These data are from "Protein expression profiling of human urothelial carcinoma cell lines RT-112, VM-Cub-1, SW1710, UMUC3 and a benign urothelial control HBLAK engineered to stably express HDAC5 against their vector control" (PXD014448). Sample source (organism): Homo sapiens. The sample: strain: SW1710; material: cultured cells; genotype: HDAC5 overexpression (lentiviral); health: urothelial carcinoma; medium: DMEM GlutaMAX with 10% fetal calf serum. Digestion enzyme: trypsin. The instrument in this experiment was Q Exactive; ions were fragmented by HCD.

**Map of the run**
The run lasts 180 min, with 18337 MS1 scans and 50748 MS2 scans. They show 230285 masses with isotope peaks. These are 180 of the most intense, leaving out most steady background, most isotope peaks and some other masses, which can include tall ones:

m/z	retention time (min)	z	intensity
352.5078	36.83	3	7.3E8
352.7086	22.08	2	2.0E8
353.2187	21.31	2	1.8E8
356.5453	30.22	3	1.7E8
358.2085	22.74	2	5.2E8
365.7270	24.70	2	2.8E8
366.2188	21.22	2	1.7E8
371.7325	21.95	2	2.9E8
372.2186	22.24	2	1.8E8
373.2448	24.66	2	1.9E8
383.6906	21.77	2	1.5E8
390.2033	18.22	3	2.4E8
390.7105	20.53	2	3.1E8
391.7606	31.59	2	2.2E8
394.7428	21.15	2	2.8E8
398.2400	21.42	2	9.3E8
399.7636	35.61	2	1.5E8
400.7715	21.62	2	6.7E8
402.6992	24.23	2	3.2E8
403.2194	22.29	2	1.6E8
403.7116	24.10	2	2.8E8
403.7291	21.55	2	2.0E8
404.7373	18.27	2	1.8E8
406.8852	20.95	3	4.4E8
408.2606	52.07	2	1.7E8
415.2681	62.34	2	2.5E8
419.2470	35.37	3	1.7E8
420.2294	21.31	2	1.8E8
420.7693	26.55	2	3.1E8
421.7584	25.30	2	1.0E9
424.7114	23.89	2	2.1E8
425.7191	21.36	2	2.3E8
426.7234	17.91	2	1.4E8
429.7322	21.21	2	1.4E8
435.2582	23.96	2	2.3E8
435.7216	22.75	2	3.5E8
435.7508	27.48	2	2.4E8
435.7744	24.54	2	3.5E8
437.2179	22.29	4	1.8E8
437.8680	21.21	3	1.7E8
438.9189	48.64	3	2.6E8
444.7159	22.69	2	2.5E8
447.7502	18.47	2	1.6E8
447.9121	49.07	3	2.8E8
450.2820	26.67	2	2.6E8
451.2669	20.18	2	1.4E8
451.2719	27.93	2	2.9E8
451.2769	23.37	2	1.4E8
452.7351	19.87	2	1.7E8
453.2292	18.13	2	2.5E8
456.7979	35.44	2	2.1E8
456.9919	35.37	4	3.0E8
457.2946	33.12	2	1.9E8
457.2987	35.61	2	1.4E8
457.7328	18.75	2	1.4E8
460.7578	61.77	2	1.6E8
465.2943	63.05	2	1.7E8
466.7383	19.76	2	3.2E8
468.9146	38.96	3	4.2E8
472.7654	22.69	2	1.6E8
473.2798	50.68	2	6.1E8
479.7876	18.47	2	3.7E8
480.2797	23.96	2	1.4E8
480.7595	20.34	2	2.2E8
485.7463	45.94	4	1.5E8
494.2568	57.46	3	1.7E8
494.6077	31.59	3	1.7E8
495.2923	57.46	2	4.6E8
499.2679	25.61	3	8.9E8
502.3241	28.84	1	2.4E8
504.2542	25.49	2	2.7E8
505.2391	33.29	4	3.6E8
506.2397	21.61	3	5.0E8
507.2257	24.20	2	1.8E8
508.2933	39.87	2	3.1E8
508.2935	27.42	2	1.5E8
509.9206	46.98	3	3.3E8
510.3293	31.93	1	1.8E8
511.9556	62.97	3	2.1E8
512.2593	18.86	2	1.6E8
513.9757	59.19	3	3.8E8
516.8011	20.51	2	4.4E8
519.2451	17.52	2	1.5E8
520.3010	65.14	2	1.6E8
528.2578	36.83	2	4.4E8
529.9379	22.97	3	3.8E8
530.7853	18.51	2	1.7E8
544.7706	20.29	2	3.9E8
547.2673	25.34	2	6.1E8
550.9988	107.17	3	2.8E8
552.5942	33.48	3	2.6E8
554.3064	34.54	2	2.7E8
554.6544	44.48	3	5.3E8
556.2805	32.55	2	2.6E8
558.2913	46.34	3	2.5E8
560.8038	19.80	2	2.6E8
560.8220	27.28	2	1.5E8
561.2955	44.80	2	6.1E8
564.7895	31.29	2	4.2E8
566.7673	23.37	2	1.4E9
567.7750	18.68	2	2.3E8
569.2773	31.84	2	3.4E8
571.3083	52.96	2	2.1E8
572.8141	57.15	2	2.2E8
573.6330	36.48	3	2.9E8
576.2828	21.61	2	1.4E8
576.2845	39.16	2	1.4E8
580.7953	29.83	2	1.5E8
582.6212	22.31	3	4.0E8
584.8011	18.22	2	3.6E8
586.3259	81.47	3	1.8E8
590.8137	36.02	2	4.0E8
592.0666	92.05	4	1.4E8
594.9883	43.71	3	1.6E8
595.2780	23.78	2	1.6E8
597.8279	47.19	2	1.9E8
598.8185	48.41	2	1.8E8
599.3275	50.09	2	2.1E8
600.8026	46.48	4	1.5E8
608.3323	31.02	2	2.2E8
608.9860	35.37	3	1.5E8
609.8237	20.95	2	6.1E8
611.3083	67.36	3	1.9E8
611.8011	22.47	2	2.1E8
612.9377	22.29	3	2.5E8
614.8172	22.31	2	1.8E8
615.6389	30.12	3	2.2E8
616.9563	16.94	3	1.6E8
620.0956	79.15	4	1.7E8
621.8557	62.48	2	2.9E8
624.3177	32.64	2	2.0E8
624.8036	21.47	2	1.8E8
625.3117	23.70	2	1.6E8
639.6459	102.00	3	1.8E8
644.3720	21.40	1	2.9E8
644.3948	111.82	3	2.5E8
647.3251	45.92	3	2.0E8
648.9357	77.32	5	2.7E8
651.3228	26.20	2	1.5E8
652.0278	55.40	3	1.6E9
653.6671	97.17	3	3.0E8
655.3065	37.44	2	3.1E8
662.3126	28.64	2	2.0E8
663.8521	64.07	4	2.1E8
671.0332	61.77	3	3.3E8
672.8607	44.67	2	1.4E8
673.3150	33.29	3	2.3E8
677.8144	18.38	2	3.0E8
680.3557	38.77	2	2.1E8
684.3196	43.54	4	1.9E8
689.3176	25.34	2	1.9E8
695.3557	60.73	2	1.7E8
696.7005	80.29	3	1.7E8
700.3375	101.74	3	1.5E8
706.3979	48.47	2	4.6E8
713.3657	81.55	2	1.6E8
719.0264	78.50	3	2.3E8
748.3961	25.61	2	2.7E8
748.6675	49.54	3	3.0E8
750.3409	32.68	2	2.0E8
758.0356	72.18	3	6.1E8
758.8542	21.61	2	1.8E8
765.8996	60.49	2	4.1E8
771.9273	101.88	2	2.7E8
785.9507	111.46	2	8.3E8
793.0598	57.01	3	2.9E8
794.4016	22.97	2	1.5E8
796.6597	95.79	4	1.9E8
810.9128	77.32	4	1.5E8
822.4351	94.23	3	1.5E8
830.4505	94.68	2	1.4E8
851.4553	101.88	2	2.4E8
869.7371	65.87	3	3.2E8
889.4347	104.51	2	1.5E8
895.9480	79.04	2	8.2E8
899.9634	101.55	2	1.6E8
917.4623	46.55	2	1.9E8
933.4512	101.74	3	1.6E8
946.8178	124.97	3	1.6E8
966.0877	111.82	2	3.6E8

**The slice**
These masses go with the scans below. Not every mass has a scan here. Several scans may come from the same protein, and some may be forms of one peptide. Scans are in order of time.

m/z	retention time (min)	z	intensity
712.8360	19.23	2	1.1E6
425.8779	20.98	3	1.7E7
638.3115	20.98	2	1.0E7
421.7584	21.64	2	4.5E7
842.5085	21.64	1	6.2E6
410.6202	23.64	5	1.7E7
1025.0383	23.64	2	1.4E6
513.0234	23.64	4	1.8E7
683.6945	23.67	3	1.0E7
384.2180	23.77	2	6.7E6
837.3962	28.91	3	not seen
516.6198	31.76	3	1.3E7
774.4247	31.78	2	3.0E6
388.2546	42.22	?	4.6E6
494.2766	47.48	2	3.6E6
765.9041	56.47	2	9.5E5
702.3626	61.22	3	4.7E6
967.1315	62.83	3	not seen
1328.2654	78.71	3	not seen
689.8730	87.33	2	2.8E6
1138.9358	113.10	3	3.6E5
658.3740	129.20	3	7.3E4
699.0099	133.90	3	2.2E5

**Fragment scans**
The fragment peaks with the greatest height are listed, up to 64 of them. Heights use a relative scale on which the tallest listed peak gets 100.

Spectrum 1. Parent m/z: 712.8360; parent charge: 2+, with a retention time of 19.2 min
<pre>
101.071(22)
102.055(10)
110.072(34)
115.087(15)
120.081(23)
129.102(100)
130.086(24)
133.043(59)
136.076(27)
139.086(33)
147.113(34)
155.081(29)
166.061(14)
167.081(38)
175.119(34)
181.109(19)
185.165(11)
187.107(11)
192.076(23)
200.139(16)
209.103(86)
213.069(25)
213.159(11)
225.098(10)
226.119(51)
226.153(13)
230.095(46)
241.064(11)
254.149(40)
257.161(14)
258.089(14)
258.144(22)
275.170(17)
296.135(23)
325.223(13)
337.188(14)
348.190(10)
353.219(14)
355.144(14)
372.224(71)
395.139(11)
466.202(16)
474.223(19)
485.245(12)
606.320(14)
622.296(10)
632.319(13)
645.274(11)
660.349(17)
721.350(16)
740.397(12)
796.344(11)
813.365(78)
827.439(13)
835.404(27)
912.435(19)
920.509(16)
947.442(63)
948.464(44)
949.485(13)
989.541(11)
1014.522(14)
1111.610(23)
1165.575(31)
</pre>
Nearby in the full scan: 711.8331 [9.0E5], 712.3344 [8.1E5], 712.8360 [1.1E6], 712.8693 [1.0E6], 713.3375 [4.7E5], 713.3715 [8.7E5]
Suggested sequence: VSGSFPEDSSKER (probable)
Protein: Syntaxin-7 (STX7, O15400)
Fragment matches:
immonium E 102.055
immonium F 120.081
y1 175.119
b2 187.107
b3-H2O 226.119
y8 2+ 474.223
y5 606.320
y6 721.350
y8 947.442

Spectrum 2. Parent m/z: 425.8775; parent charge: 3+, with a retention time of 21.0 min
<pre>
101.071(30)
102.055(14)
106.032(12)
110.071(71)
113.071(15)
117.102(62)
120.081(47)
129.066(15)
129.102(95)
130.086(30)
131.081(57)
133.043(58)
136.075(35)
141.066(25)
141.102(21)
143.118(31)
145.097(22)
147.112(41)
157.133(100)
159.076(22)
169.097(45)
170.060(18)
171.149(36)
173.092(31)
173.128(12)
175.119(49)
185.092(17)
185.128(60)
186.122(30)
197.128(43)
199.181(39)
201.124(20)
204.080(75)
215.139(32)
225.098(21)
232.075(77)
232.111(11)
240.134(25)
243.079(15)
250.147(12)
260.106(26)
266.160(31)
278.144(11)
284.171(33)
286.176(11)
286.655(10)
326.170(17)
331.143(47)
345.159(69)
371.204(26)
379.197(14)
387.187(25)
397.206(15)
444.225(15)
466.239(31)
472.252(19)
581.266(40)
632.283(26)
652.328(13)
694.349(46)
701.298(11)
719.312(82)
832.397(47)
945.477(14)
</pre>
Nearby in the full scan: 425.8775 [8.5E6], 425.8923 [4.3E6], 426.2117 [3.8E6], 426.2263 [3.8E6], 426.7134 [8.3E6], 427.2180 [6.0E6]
Suggested sequence: VC[+57.0215]ALLSC[+57.0215]TSHK (confident)
Protein: Aldo-keto reductase family 1 member B1 (AKR1B1, P15121)
Fragment matches:
immonium H 110.071
y1-H2O 129.102
y1-NH3 130.086
immonium C(cam) 133.043
y1 147.112
a2 232.111
b2 260.106
y2-H2O 266.160
y2 284.171
b3 331.143
int(C[+57.0215]AL) 345.159
y3 371.204
b4 444.225
y4 472.252
y5 632.283
y6-H2O 701.298
y6 719.312
y7 832.397
y8 945.477

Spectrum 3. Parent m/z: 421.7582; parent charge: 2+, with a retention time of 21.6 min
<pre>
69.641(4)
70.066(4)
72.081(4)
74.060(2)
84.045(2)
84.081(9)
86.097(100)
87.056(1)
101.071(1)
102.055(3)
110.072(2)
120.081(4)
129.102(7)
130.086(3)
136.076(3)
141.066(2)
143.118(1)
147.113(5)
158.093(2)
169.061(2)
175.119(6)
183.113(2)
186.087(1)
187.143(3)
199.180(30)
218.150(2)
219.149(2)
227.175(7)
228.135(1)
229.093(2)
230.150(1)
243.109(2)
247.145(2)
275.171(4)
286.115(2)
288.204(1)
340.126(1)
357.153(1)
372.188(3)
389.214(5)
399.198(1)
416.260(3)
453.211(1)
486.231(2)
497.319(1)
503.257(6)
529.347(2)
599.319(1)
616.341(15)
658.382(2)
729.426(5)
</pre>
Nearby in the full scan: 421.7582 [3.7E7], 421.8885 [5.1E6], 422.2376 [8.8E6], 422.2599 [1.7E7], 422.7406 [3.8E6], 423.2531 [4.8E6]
Suggested sequence: LLLNNGAK (confident)
Protein: Aldo-keto reductase family 1 member B1 (AKR1B1, P15121)
Fragment matches:
immonium K-NH3 84.081
immonium L/I 86.097
immonium N 87.056
y1-H2O 129.102
y1-NH3 130.086
y1 147.113
a2 199.180
y2 218.150
b2 227.175
int(LN) 228.135
int(NN) 229.093
int(NGA) 243.109
y3 275.171
int(NNG) 286.115
int(NNGA) 357.153
y4-NH3 372.188
y4 389.214
int(LNNG) 399.198
y5-NH3 486.231
y5 503.257
y6-NH3 599.319
y6 616.341
y7 729.426

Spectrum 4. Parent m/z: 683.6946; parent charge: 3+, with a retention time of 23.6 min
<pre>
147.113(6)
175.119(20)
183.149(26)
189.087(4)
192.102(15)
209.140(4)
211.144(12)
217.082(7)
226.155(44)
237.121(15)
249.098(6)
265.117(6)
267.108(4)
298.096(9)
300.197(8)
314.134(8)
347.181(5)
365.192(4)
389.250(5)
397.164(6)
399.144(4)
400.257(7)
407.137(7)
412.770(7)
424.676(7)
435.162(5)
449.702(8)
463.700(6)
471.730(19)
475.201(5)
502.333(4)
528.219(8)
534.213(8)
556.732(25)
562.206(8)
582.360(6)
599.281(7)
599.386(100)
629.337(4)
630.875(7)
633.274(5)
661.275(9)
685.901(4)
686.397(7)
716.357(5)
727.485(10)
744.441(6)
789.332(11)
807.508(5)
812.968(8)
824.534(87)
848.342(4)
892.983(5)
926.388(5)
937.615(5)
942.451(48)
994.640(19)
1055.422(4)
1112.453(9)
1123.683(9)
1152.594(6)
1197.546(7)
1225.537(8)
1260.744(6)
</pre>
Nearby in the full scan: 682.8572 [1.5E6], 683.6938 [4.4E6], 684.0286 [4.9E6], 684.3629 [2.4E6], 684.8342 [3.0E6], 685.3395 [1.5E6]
Suggested sequence: YTC[+57.0215]HVQHEGLPKPLTLR (confident)
Protein: HLA class I histocompatibility antigen, B alpha chain (HLA-B, P01889) (or a close relative)
Fragment matches:
y1 175.119
int(LP-CO) 183.149
int(LP) 211.144
int(PK) 226.155
a2 237.121
int(HE-H2O) 249.098
b2 265.117
int(HE) 267.108
int(C[+57.0215]H) 298.096
y5 2+ 300.197
int(HVQ) 365.192
y3 389.250
int(C[+57.0215]HV) 397.164
int(TC[+57.0215]H) 399.144
b3-H2O 407.137
y7 2+ 412.770
b7 2+ 463.700
y4 502.333
b8 2+ 528.219
a4 534.213
b9 2+ 556.732
b4 562.206
y5-NH3 582.360
y5 599.386
y16 3+ 629.337
y11 2+ 630.875
b5 661.275
y12-H2O 2+ 685.901
y12-NH3 2+ 686.397
y6 727.485
y13 2+ 744.441
b6 789.332
y7-NH3 807.508
y14 2+ 812.968
y7 824.534
y15 2+ 892.983
b7 926.388
y8 937.615
y9 994.640
b8 1055.422
b9 1112.453
y10 1123.683
a10 1197.546
b10 1225.537
y11 1260.744

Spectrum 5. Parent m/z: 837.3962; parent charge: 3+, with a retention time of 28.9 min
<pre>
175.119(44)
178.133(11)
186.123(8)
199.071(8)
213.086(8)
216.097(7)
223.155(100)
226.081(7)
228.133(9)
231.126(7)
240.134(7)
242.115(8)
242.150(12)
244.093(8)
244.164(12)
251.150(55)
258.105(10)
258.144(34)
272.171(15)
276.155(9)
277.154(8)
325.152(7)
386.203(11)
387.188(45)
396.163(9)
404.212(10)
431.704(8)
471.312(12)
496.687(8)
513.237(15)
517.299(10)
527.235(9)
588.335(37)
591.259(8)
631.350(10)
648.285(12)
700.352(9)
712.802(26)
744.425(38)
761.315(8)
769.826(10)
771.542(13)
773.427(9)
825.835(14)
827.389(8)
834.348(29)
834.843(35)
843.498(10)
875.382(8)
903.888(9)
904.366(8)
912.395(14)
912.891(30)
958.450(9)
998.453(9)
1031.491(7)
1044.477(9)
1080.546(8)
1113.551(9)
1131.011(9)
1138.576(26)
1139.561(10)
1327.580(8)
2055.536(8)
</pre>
Suggested sequence: HIDC[+57.0215]AH[+57.0215]VYQNENEVGVAIQEK (likely) / HID[+57.0215]C[+57.0215]AHVYQNENEVGVAIQEK (unlikely)
Protein: Aldo-keto reductase family 1 member B1 (AKR1B1, P15121), if the peptide is right
Fragment matches, taking the likeliest candidate:
int(NE-CO) 216.097
a2 223.155
int(NE-H2O) 226.081
int(GVA) 228.133
int(IQ) 242.150
int(NE) 244.093
b2 251.150
y2-H2O 258.144
y2 276.155
y3-H2O 386.203
y3-NH3 387.188
b6 2+ 396.163
y3 404.212
y4 517.299
b8 2+ 527.235
y5 588.335
b9 2+ 591.259
b10 2+ 648.285
b11 2+ 712.802
y7 744.425
b12-NH3 2+ 761.315
b12 2+ 769.826
b13-NH3 2+ 825.835
b13 2+ 834.348
b13 2+ iso1 834.843
y8 843.498
b14-NH3 2+ 875.382
b15-NH3 2+ 903.888
b15 2+ 912.395
b15 2+ iso1 912.891

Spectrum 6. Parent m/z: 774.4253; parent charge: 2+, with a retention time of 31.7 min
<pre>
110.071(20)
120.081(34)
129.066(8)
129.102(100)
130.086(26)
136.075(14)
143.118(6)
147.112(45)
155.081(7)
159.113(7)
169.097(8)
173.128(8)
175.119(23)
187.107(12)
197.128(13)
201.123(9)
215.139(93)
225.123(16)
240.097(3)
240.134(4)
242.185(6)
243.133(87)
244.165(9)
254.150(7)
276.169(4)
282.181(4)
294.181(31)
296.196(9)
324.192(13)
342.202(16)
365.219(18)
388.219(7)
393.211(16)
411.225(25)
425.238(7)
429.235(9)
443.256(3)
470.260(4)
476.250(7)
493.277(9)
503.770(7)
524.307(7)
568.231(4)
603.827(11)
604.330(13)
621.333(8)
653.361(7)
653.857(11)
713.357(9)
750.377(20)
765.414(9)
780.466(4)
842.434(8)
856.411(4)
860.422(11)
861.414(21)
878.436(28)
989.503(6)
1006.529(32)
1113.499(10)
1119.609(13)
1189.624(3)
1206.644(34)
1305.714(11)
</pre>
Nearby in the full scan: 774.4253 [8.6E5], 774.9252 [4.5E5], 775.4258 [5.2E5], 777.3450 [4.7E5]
Suggested sequence: ELVSLKQEQQAFK (confident)
Protein: Cytoskeleton-associated protein 4 (CKAP4, Q07065)
Fragment matches:
immonium F 120.081
y1-H2O 129.102
y1-NH3 130.086
y1 147.112
int(VS-CO) 159.113
int(VS-H2O) 169.097
int(SL-CO) 173.128
int(VS) 187.107
int(SL) 201.123
a2 215.139
b2-H2O 225.123
int(LK) 242.185
b2 243.133
y2-H2O 276.169
y2 294.181
b3-H2O 324.192
b3 342.202
y3 365.219
b4-H2O 411.225
b4 429.235
y4-NH3 476.250
y4 493.277
y8 2+ 503.770
b5-H2O 524.307
y10 2+ 603.827
y10 2+ iso1 604.330
y5 621.333
y11 2+ 653.361
y11 2+ iso1 653.857
y6 750.377
p-H2O 2+ 765.414
b7-H2O 780.466
y7-H2O 860.422
y7-NH3 861.414
y7 878.436
y8-NH3 989.503
y8 1006.529
y9 1119.609
y10-NH3 1189.624
y10 1206.644
y11 1305.714

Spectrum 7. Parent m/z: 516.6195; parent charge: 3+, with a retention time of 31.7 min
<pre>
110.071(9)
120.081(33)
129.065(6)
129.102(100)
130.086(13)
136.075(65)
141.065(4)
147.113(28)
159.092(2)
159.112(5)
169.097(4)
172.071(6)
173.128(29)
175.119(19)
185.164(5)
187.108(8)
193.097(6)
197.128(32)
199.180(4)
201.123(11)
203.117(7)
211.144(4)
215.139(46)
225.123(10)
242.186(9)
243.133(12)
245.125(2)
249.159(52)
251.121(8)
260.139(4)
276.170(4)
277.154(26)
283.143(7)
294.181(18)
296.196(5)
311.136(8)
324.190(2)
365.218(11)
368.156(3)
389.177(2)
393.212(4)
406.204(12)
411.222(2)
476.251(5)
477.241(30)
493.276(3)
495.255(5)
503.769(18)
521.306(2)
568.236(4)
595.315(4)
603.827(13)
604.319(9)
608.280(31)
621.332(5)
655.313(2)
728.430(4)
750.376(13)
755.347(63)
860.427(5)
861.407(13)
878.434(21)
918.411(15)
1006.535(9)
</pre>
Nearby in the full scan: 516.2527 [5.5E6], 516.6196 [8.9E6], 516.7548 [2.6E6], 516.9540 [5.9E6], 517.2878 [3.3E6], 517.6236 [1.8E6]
The same neutral mass as scan 6, in a different charge state and at about the same time. Recurring here: scan 6's y3, y4, y5, y6, y7, y8, y8 2+ and y10 2+.
Suggested sequence: ELVSLKQEQQAFK (confident)
Protein: Cytoskeleton-associated protein 4 (CKAP4, Q07065)
Fragment matches:
immonium F 120.081
y1-H2O 129.102
y1-NH3 130.086
y1 147.113
a2 215.139
b2-H2O 225.123
b2 243.133
y2-H2O 276.170
y2-NH3 277.154
y2 294.181
b3-H2O 324.190
y3 365.218
b4-H2O 411.222
y4-NH3 476.251
y4 493.276
y8-NH3 2+ 495.255
y8 2+ 503.769
y10-NH3 2+ 595.315
y10 2+ 603.827
y5 621.332
y6 750.376
y7-H2O 860.427
y7-NH3 861.407
y7 878.434
y8 1006.535
Apparently also in the isolation window: IYFMAGSSR (2+), giving y1 175.119, y4 406.204, y5 477.241, y6 608.280, y7 755.347, y8 918.411

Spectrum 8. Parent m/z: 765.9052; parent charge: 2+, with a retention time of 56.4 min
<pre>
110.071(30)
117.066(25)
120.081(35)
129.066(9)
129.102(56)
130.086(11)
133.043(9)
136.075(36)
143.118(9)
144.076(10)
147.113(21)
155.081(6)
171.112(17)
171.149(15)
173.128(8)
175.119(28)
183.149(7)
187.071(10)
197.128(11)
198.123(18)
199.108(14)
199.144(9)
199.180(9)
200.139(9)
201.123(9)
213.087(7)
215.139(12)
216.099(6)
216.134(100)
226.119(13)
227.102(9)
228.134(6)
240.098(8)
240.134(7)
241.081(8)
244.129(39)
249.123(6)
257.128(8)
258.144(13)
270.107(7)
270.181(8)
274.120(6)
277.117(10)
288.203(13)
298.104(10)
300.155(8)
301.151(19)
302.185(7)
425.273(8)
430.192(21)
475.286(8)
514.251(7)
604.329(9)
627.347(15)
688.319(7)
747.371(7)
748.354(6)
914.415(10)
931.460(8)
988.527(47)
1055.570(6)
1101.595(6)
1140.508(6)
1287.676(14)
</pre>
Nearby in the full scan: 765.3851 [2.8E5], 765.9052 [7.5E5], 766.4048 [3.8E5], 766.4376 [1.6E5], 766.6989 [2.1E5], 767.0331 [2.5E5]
Suggested sequence: [+57.0215]-SVGELPSTVESLQK (likely)
Protein: Cytoskeleton-associated protein 4 (CKAP4, Q07065), if the peptide is right
Fragment matches:
a1 117.066
y1-H2O 129.102
y1-NH3 130.086
y1 147.113
a2 216.134
b2-H2O 226.119
b2 244.129
y2-NH3 258.144
int(GEL) 300.155
b3 301.151
b4 430.192
y4 475.286
int(PSTVE) 514.251
y5 604.329
y9 988.527
y12 1287.676

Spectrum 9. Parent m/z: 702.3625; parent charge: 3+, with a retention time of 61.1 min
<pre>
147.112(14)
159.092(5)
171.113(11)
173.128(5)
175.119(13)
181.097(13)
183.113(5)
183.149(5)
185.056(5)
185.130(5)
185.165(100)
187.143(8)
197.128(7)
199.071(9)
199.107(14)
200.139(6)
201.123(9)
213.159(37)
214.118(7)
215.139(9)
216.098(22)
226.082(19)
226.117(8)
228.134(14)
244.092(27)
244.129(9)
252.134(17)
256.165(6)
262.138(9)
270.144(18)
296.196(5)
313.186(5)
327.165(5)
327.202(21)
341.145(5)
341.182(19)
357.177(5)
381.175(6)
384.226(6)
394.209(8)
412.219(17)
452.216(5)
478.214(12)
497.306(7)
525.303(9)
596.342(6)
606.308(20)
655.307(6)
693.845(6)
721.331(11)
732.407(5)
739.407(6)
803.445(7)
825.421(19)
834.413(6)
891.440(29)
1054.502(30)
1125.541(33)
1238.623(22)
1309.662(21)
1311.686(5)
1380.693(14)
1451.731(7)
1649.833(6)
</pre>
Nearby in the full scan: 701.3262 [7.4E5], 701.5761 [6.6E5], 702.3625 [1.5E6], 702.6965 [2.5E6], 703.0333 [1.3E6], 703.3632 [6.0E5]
Suggested sequence: VINEPTAAALAYGLDKSEDK (confident)
Protein: Stress-70 protein, mitochondrial (HSPA9, P38646)
Fragment matches:
y1 147.112
int(GL) 171.113
int(PT-H2O) 181.097
int(AL) 185.130
a2 185.165
int(PT) 199.107
int(IN-CO) 200.139
b2 213.159
int(AAA) 214.118
int(NE-CO) 216.098
int(NE-H2O) 226.082
int(IN) 228.134
int(NE) 244.092
y2-H2O 244.129
int(PTA-H2O) 252.134
int(AAL) 256.165
y2 262.138
int(PTA) 270.144
b3 327.202
int(NEP) 341.145
int(PTAA) 341.182
int(INE) 357.177
int(PTAAA) 412.219
y4 478.214
int(PTAAAL) 525.303
y5 606.308
y6 721.331
y16 2+ 825.421
y7 834.413
y8 891.440
y9 1054.502
y10 1125.541
y11 1238.623
y12 1309.662
y13 1380.693
y14 1451.731
y16 1649.833

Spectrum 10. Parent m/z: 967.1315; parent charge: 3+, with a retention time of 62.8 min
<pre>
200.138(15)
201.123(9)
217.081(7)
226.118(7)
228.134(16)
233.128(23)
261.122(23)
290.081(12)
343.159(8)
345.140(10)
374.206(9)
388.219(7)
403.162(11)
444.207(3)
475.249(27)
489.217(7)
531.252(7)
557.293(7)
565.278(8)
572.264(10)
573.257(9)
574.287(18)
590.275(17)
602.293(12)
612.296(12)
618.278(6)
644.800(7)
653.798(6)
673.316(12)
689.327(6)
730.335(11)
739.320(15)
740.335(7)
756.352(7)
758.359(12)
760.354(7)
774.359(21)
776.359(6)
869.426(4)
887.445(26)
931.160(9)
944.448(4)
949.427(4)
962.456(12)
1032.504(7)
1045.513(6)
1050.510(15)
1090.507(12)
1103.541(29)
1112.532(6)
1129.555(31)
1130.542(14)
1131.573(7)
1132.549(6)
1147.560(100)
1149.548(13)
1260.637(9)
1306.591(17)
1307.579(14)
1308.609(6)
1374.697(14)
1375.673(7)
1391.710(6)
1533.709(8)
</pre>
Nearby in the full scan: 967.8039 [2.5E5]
Suggested sequence: not identified

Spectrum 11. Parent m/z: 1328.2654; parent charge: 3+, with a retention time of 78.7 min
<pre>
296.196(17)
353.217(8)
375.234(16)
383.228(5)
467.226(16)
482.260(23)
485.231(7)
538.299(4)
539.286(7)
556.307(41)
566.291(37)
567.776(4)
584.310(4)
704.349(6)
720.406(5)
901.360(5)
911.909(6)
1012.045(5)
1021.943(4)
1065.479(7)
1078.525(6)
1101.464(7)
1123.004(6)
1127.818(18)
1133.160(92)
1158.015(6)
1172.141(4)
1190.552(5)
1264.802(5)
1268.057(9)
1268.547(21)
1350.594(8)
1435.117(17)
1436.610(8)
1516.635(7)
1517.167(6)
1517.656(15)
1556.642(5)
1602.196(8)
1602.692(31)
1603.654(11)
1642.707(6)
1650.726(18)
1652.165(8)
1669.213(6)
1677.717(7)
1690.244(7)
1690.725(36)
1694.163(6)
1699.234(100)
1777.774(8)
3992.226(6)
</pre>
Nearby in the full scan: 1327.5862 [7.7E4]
Suggested sequence: AGLGEGVPPGNYGNYGYANSGYSAC[+57.0215]EEENERLTESLR with an M+2 precursor (probable)
Protein: BET1 homolog (BET1, O15155)
Fragment matches:
y3 375.234
b6-H2O 467.226
b6 485.231
a7 556.307
b7-H2O 566.291
b7 584.310
y15 2+ 911.909
y17 2+ 1021.943
y18 2+ 1065.479
y20 2+ 1158.015
y22 2+ 1268.057
y25 2+ 1435.117
y26 2+ 1516.635
y28 2+ 1602.196
y28 2+ iso1 1602.692
y29 2+ 1650.726
y30-H2O 2+ 1690.244
y30-NH3 2+ 1690.725
y30 2+ 1699.234

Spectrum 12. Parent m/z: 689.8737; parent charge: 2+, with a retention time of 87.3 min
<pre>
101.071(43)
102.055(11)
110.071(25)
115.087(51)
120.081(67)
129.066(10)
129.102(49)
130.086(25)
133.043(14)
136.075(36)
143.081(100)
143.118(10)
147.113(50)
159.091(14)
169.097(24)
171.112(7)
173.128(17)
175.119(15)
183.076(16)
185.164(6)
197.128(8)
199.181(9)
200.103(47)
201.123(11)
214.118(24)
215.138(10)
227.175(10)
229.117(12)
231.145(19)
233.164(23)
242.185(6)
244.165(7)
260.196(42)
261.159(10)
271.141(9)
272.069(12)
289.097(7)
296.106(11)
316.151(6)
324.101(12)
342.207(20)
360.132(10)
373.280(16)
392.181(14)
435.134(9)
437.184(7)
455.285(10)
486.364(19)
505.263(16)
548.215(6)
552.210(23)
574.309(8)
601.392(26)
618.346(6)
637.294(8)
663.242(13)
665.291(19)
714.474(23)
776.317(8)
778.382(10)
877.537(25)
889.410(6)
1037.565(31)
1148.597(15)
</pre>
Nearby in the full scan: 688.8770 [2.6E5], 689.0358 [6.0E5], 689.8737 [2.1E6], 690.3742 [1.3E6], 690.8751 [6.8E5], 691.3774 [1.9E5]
Suggested sequence: AAAQC[+57.0215]YIDLIIK (confident)
Protein: Coatomer subunit beta (COPB1, P53618)
Fragment matches:
immonium Q 101.071
a2 115.087
y1-H2O 129.102
y1-NH3 130.086
immonium C(cam) 133.043
immonium Y 136.075
b2 143.081
y1 147.113
b3 214.118
y2-H2O 242.185
y2 260.196
int(AAQ) 271.141
int(AQC[+57.0215]) 360.132
y3 373.280
int(YID) 392.181
int(C[+57.0215]YI) 437.184
int(IDLI) 455.285
y4 486.364
int(YIDL) 505.263
int(C[+57.0215]YID) 552.210
y9-H2O 2+ 574.309
y5 601.392
y6 714.474
y7 877.537
y8 1037.565
y9-NH3 1148.597

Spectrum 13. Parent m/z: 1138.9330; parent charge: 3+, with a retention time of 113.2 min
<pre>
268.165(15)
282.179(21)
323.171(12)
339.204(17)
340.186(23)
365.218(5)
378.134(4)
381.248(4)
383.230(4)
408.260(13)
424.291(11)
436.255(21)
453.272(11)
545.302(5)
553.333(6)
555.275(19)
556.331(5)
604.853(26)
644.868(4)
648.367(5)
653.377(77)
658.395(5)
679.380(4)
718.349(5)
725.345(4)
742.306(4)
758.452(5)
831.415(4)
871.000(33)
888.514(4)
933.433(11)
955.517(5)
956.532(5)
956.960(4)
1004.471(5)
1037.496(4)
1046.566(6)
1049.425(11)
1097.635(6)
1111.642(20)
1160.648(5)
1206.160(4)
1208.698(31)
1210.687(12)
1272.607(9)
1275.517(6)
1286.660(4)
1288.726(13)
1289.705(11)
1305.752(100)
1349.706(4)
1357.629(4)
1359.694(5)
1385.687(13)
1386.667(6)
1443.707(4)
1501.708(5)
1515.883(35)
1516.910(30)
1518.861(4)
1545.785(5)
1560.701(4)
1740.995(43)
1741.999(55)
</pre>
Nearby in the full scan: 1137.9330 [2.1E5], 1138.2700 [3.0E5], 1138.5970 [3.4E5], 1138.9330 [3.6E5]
Suggested sequence: no confident match

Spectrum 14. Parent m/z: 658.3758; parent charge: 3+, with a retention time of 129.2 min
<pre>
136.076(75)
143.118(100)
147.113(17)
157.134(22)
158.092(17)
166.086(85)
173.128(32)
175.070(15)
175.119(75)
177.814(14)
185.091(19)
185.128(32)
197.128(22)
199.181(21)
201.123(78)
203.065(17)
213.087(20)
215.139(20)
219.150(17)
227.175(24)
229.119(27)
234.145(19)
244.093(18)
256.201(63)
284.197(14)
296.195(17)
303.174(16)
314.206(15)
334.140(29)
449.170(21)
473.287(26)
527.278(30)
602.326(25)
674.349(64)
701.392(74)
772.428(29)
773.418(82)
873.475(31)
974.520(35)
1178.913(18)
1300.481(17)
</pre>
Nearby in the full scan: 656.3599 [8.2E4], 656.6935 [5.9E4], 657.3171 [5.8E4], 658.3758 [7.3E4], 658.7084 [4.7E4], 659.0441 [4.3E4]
Suggested sequence: [+57.0215]-LIQDFVLLTTAVEVAQR (likely)
Protein: SH3 domain-binding protein 4 (SH3BP4, Q9P0V3), if the peptide is right
Fragment matches:
a1 143.118
y1-NH3 158.092
y1 175.119
int(LT-H2O) 197.128
int(LL-CO) 199.181
int(VE-CO) 201.123
int(LT) 215.139
int(LL) 227.175
int(VE) 229.119
int(QD) 244.093
a2 256.201
b2 284.197
y2 303.174
y4 473.287
b4 527.278
y5 602.326
b5 674.349
y6 701.392
y7 772.428
b6 773.418
y8 873.475
y9 974.520

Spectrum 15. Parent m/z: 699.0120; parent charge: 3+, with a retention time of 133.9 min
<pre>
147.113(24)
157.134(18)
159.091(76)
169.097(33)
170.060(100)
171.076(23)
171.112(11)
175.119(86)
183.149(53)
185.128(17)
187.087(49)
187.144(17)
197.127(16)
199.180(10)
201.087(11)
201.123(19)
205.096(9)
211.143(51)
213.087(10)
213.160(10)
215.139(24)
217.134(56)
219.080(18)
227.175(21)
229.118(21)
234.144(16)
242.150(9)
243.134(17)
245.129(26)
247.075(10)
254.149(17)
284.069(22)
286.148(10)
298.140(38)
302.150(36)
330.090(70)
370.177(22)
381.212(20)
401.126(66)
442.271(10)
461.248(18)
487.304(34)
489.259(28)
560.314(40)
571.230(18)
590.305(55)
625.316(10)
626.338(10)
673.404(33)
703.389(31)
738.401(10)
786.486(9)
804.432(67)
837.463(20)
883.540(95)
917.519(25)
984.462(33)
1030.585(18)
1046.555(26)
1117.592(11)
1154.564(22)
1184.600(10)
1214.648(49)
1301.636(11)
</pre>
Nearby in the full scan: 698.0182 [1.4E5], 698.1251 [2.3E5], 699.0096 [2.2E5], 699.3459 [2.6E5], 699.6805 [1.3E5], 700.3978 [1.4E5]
Suggested sequence: C[+39.9949]WALGFYPAEITLTWQR (likely)
Protein: HLA class I histocompatibility antigen, B alpha chain (HLA-B, P01889) (or a close relative), if the peptide is right
Fragment matches:
immonium W 159.091
y1 175.119
int(ALG) 242.150
y3 2+ 245.129
y2-NH3 286.148
int(PAE) 298.140
b2 330.090
b3 401.126
y3 489.259
b5 571.230
y4 590.305
y5 703.389
y6 804.432
y7 917.519
y8 1046.555
y9 1117.592
y10 1214.648

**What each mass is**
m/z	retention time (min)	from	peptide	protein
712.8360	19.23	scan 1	VSGSFPEDSSKER	STX7
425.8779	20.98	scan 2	VC[+57.0215]ALLSC[+57.0215]TSHK	AKR1B1
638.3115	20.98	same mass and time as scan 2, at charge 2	VC[+57.0215]ALLSC[+57.0215]TSHK	AKR1B1
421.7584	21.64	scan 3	LLLNNGAK	AKR1B1
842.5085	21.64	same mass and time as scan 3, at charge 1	LLLNNGAK	AKR1B1
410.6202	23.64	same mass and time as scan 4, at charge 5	YTC[+57.0215]HVQHEGLPKPLTLR	HLA-B (or a close relative)
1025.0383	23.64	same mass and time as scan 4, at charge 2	YTC[+57.0215]HVQHEGLPKPLTLR	HLA-B (or a close relative)
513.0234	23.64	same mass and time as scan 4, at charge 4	YTC[+57.0215]HVQHEGLPKPLTLR	HLA-B (or a close relative)
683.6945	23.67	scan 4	YTC[+57.0215]HVQHEGLPKPLTLR	HLA-B (or a close relative)
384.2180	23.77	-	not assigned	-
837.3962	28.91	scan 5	HIDC[+57.0215]AH[+57.0215]VYQNENEVGVAIQEK (uncertain)	AKR1B1, if the peptide is right
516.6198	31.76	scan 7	ELVSLKQEQQAFK	CKAP4
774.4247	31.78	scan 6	ELVSLKQEQQAFK	CKAP4
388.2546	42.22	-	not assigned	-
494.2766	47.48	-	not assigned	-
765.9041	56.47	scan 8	[+57.0215]-SVGELPSTVESLQK (uncertain)	CKAP4, if the peptide is right
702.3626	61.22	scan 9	VINEPTAAALAYGLDKSEDK	HSPA9
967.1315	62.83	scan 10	not assigned	-
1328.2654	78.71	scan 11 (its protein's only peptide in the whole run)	AGLGEGVPPGNYGNYGYANSGYSAC[+57.0215]EEENERLTESLR with an M+2 precursor	BET1 (rests on one peptide)
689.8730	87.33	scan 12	AAAQC[+57.0215]YIDLIIK	COPB1
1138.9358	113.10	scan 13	not assigned	-
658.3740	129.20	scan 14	[+57.0215]-LIQDFVLLTTAVEVAQR (uncertain)	SH3BP4, if the peptide is right
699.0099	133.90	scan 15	C[+39.9949]WALGFYPAEITLTWQR (uncertain)	HLA-B (or a close relative), if the peptide is right

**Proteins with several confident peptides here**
- Scans 2 and 3: 2 peptides of Aldo-keto reductase family 1 member B1 (AKR1B1, P15121). These scans cover residues 5-12 and 298-308 of its 316 residues. Scan 5 may belong here too.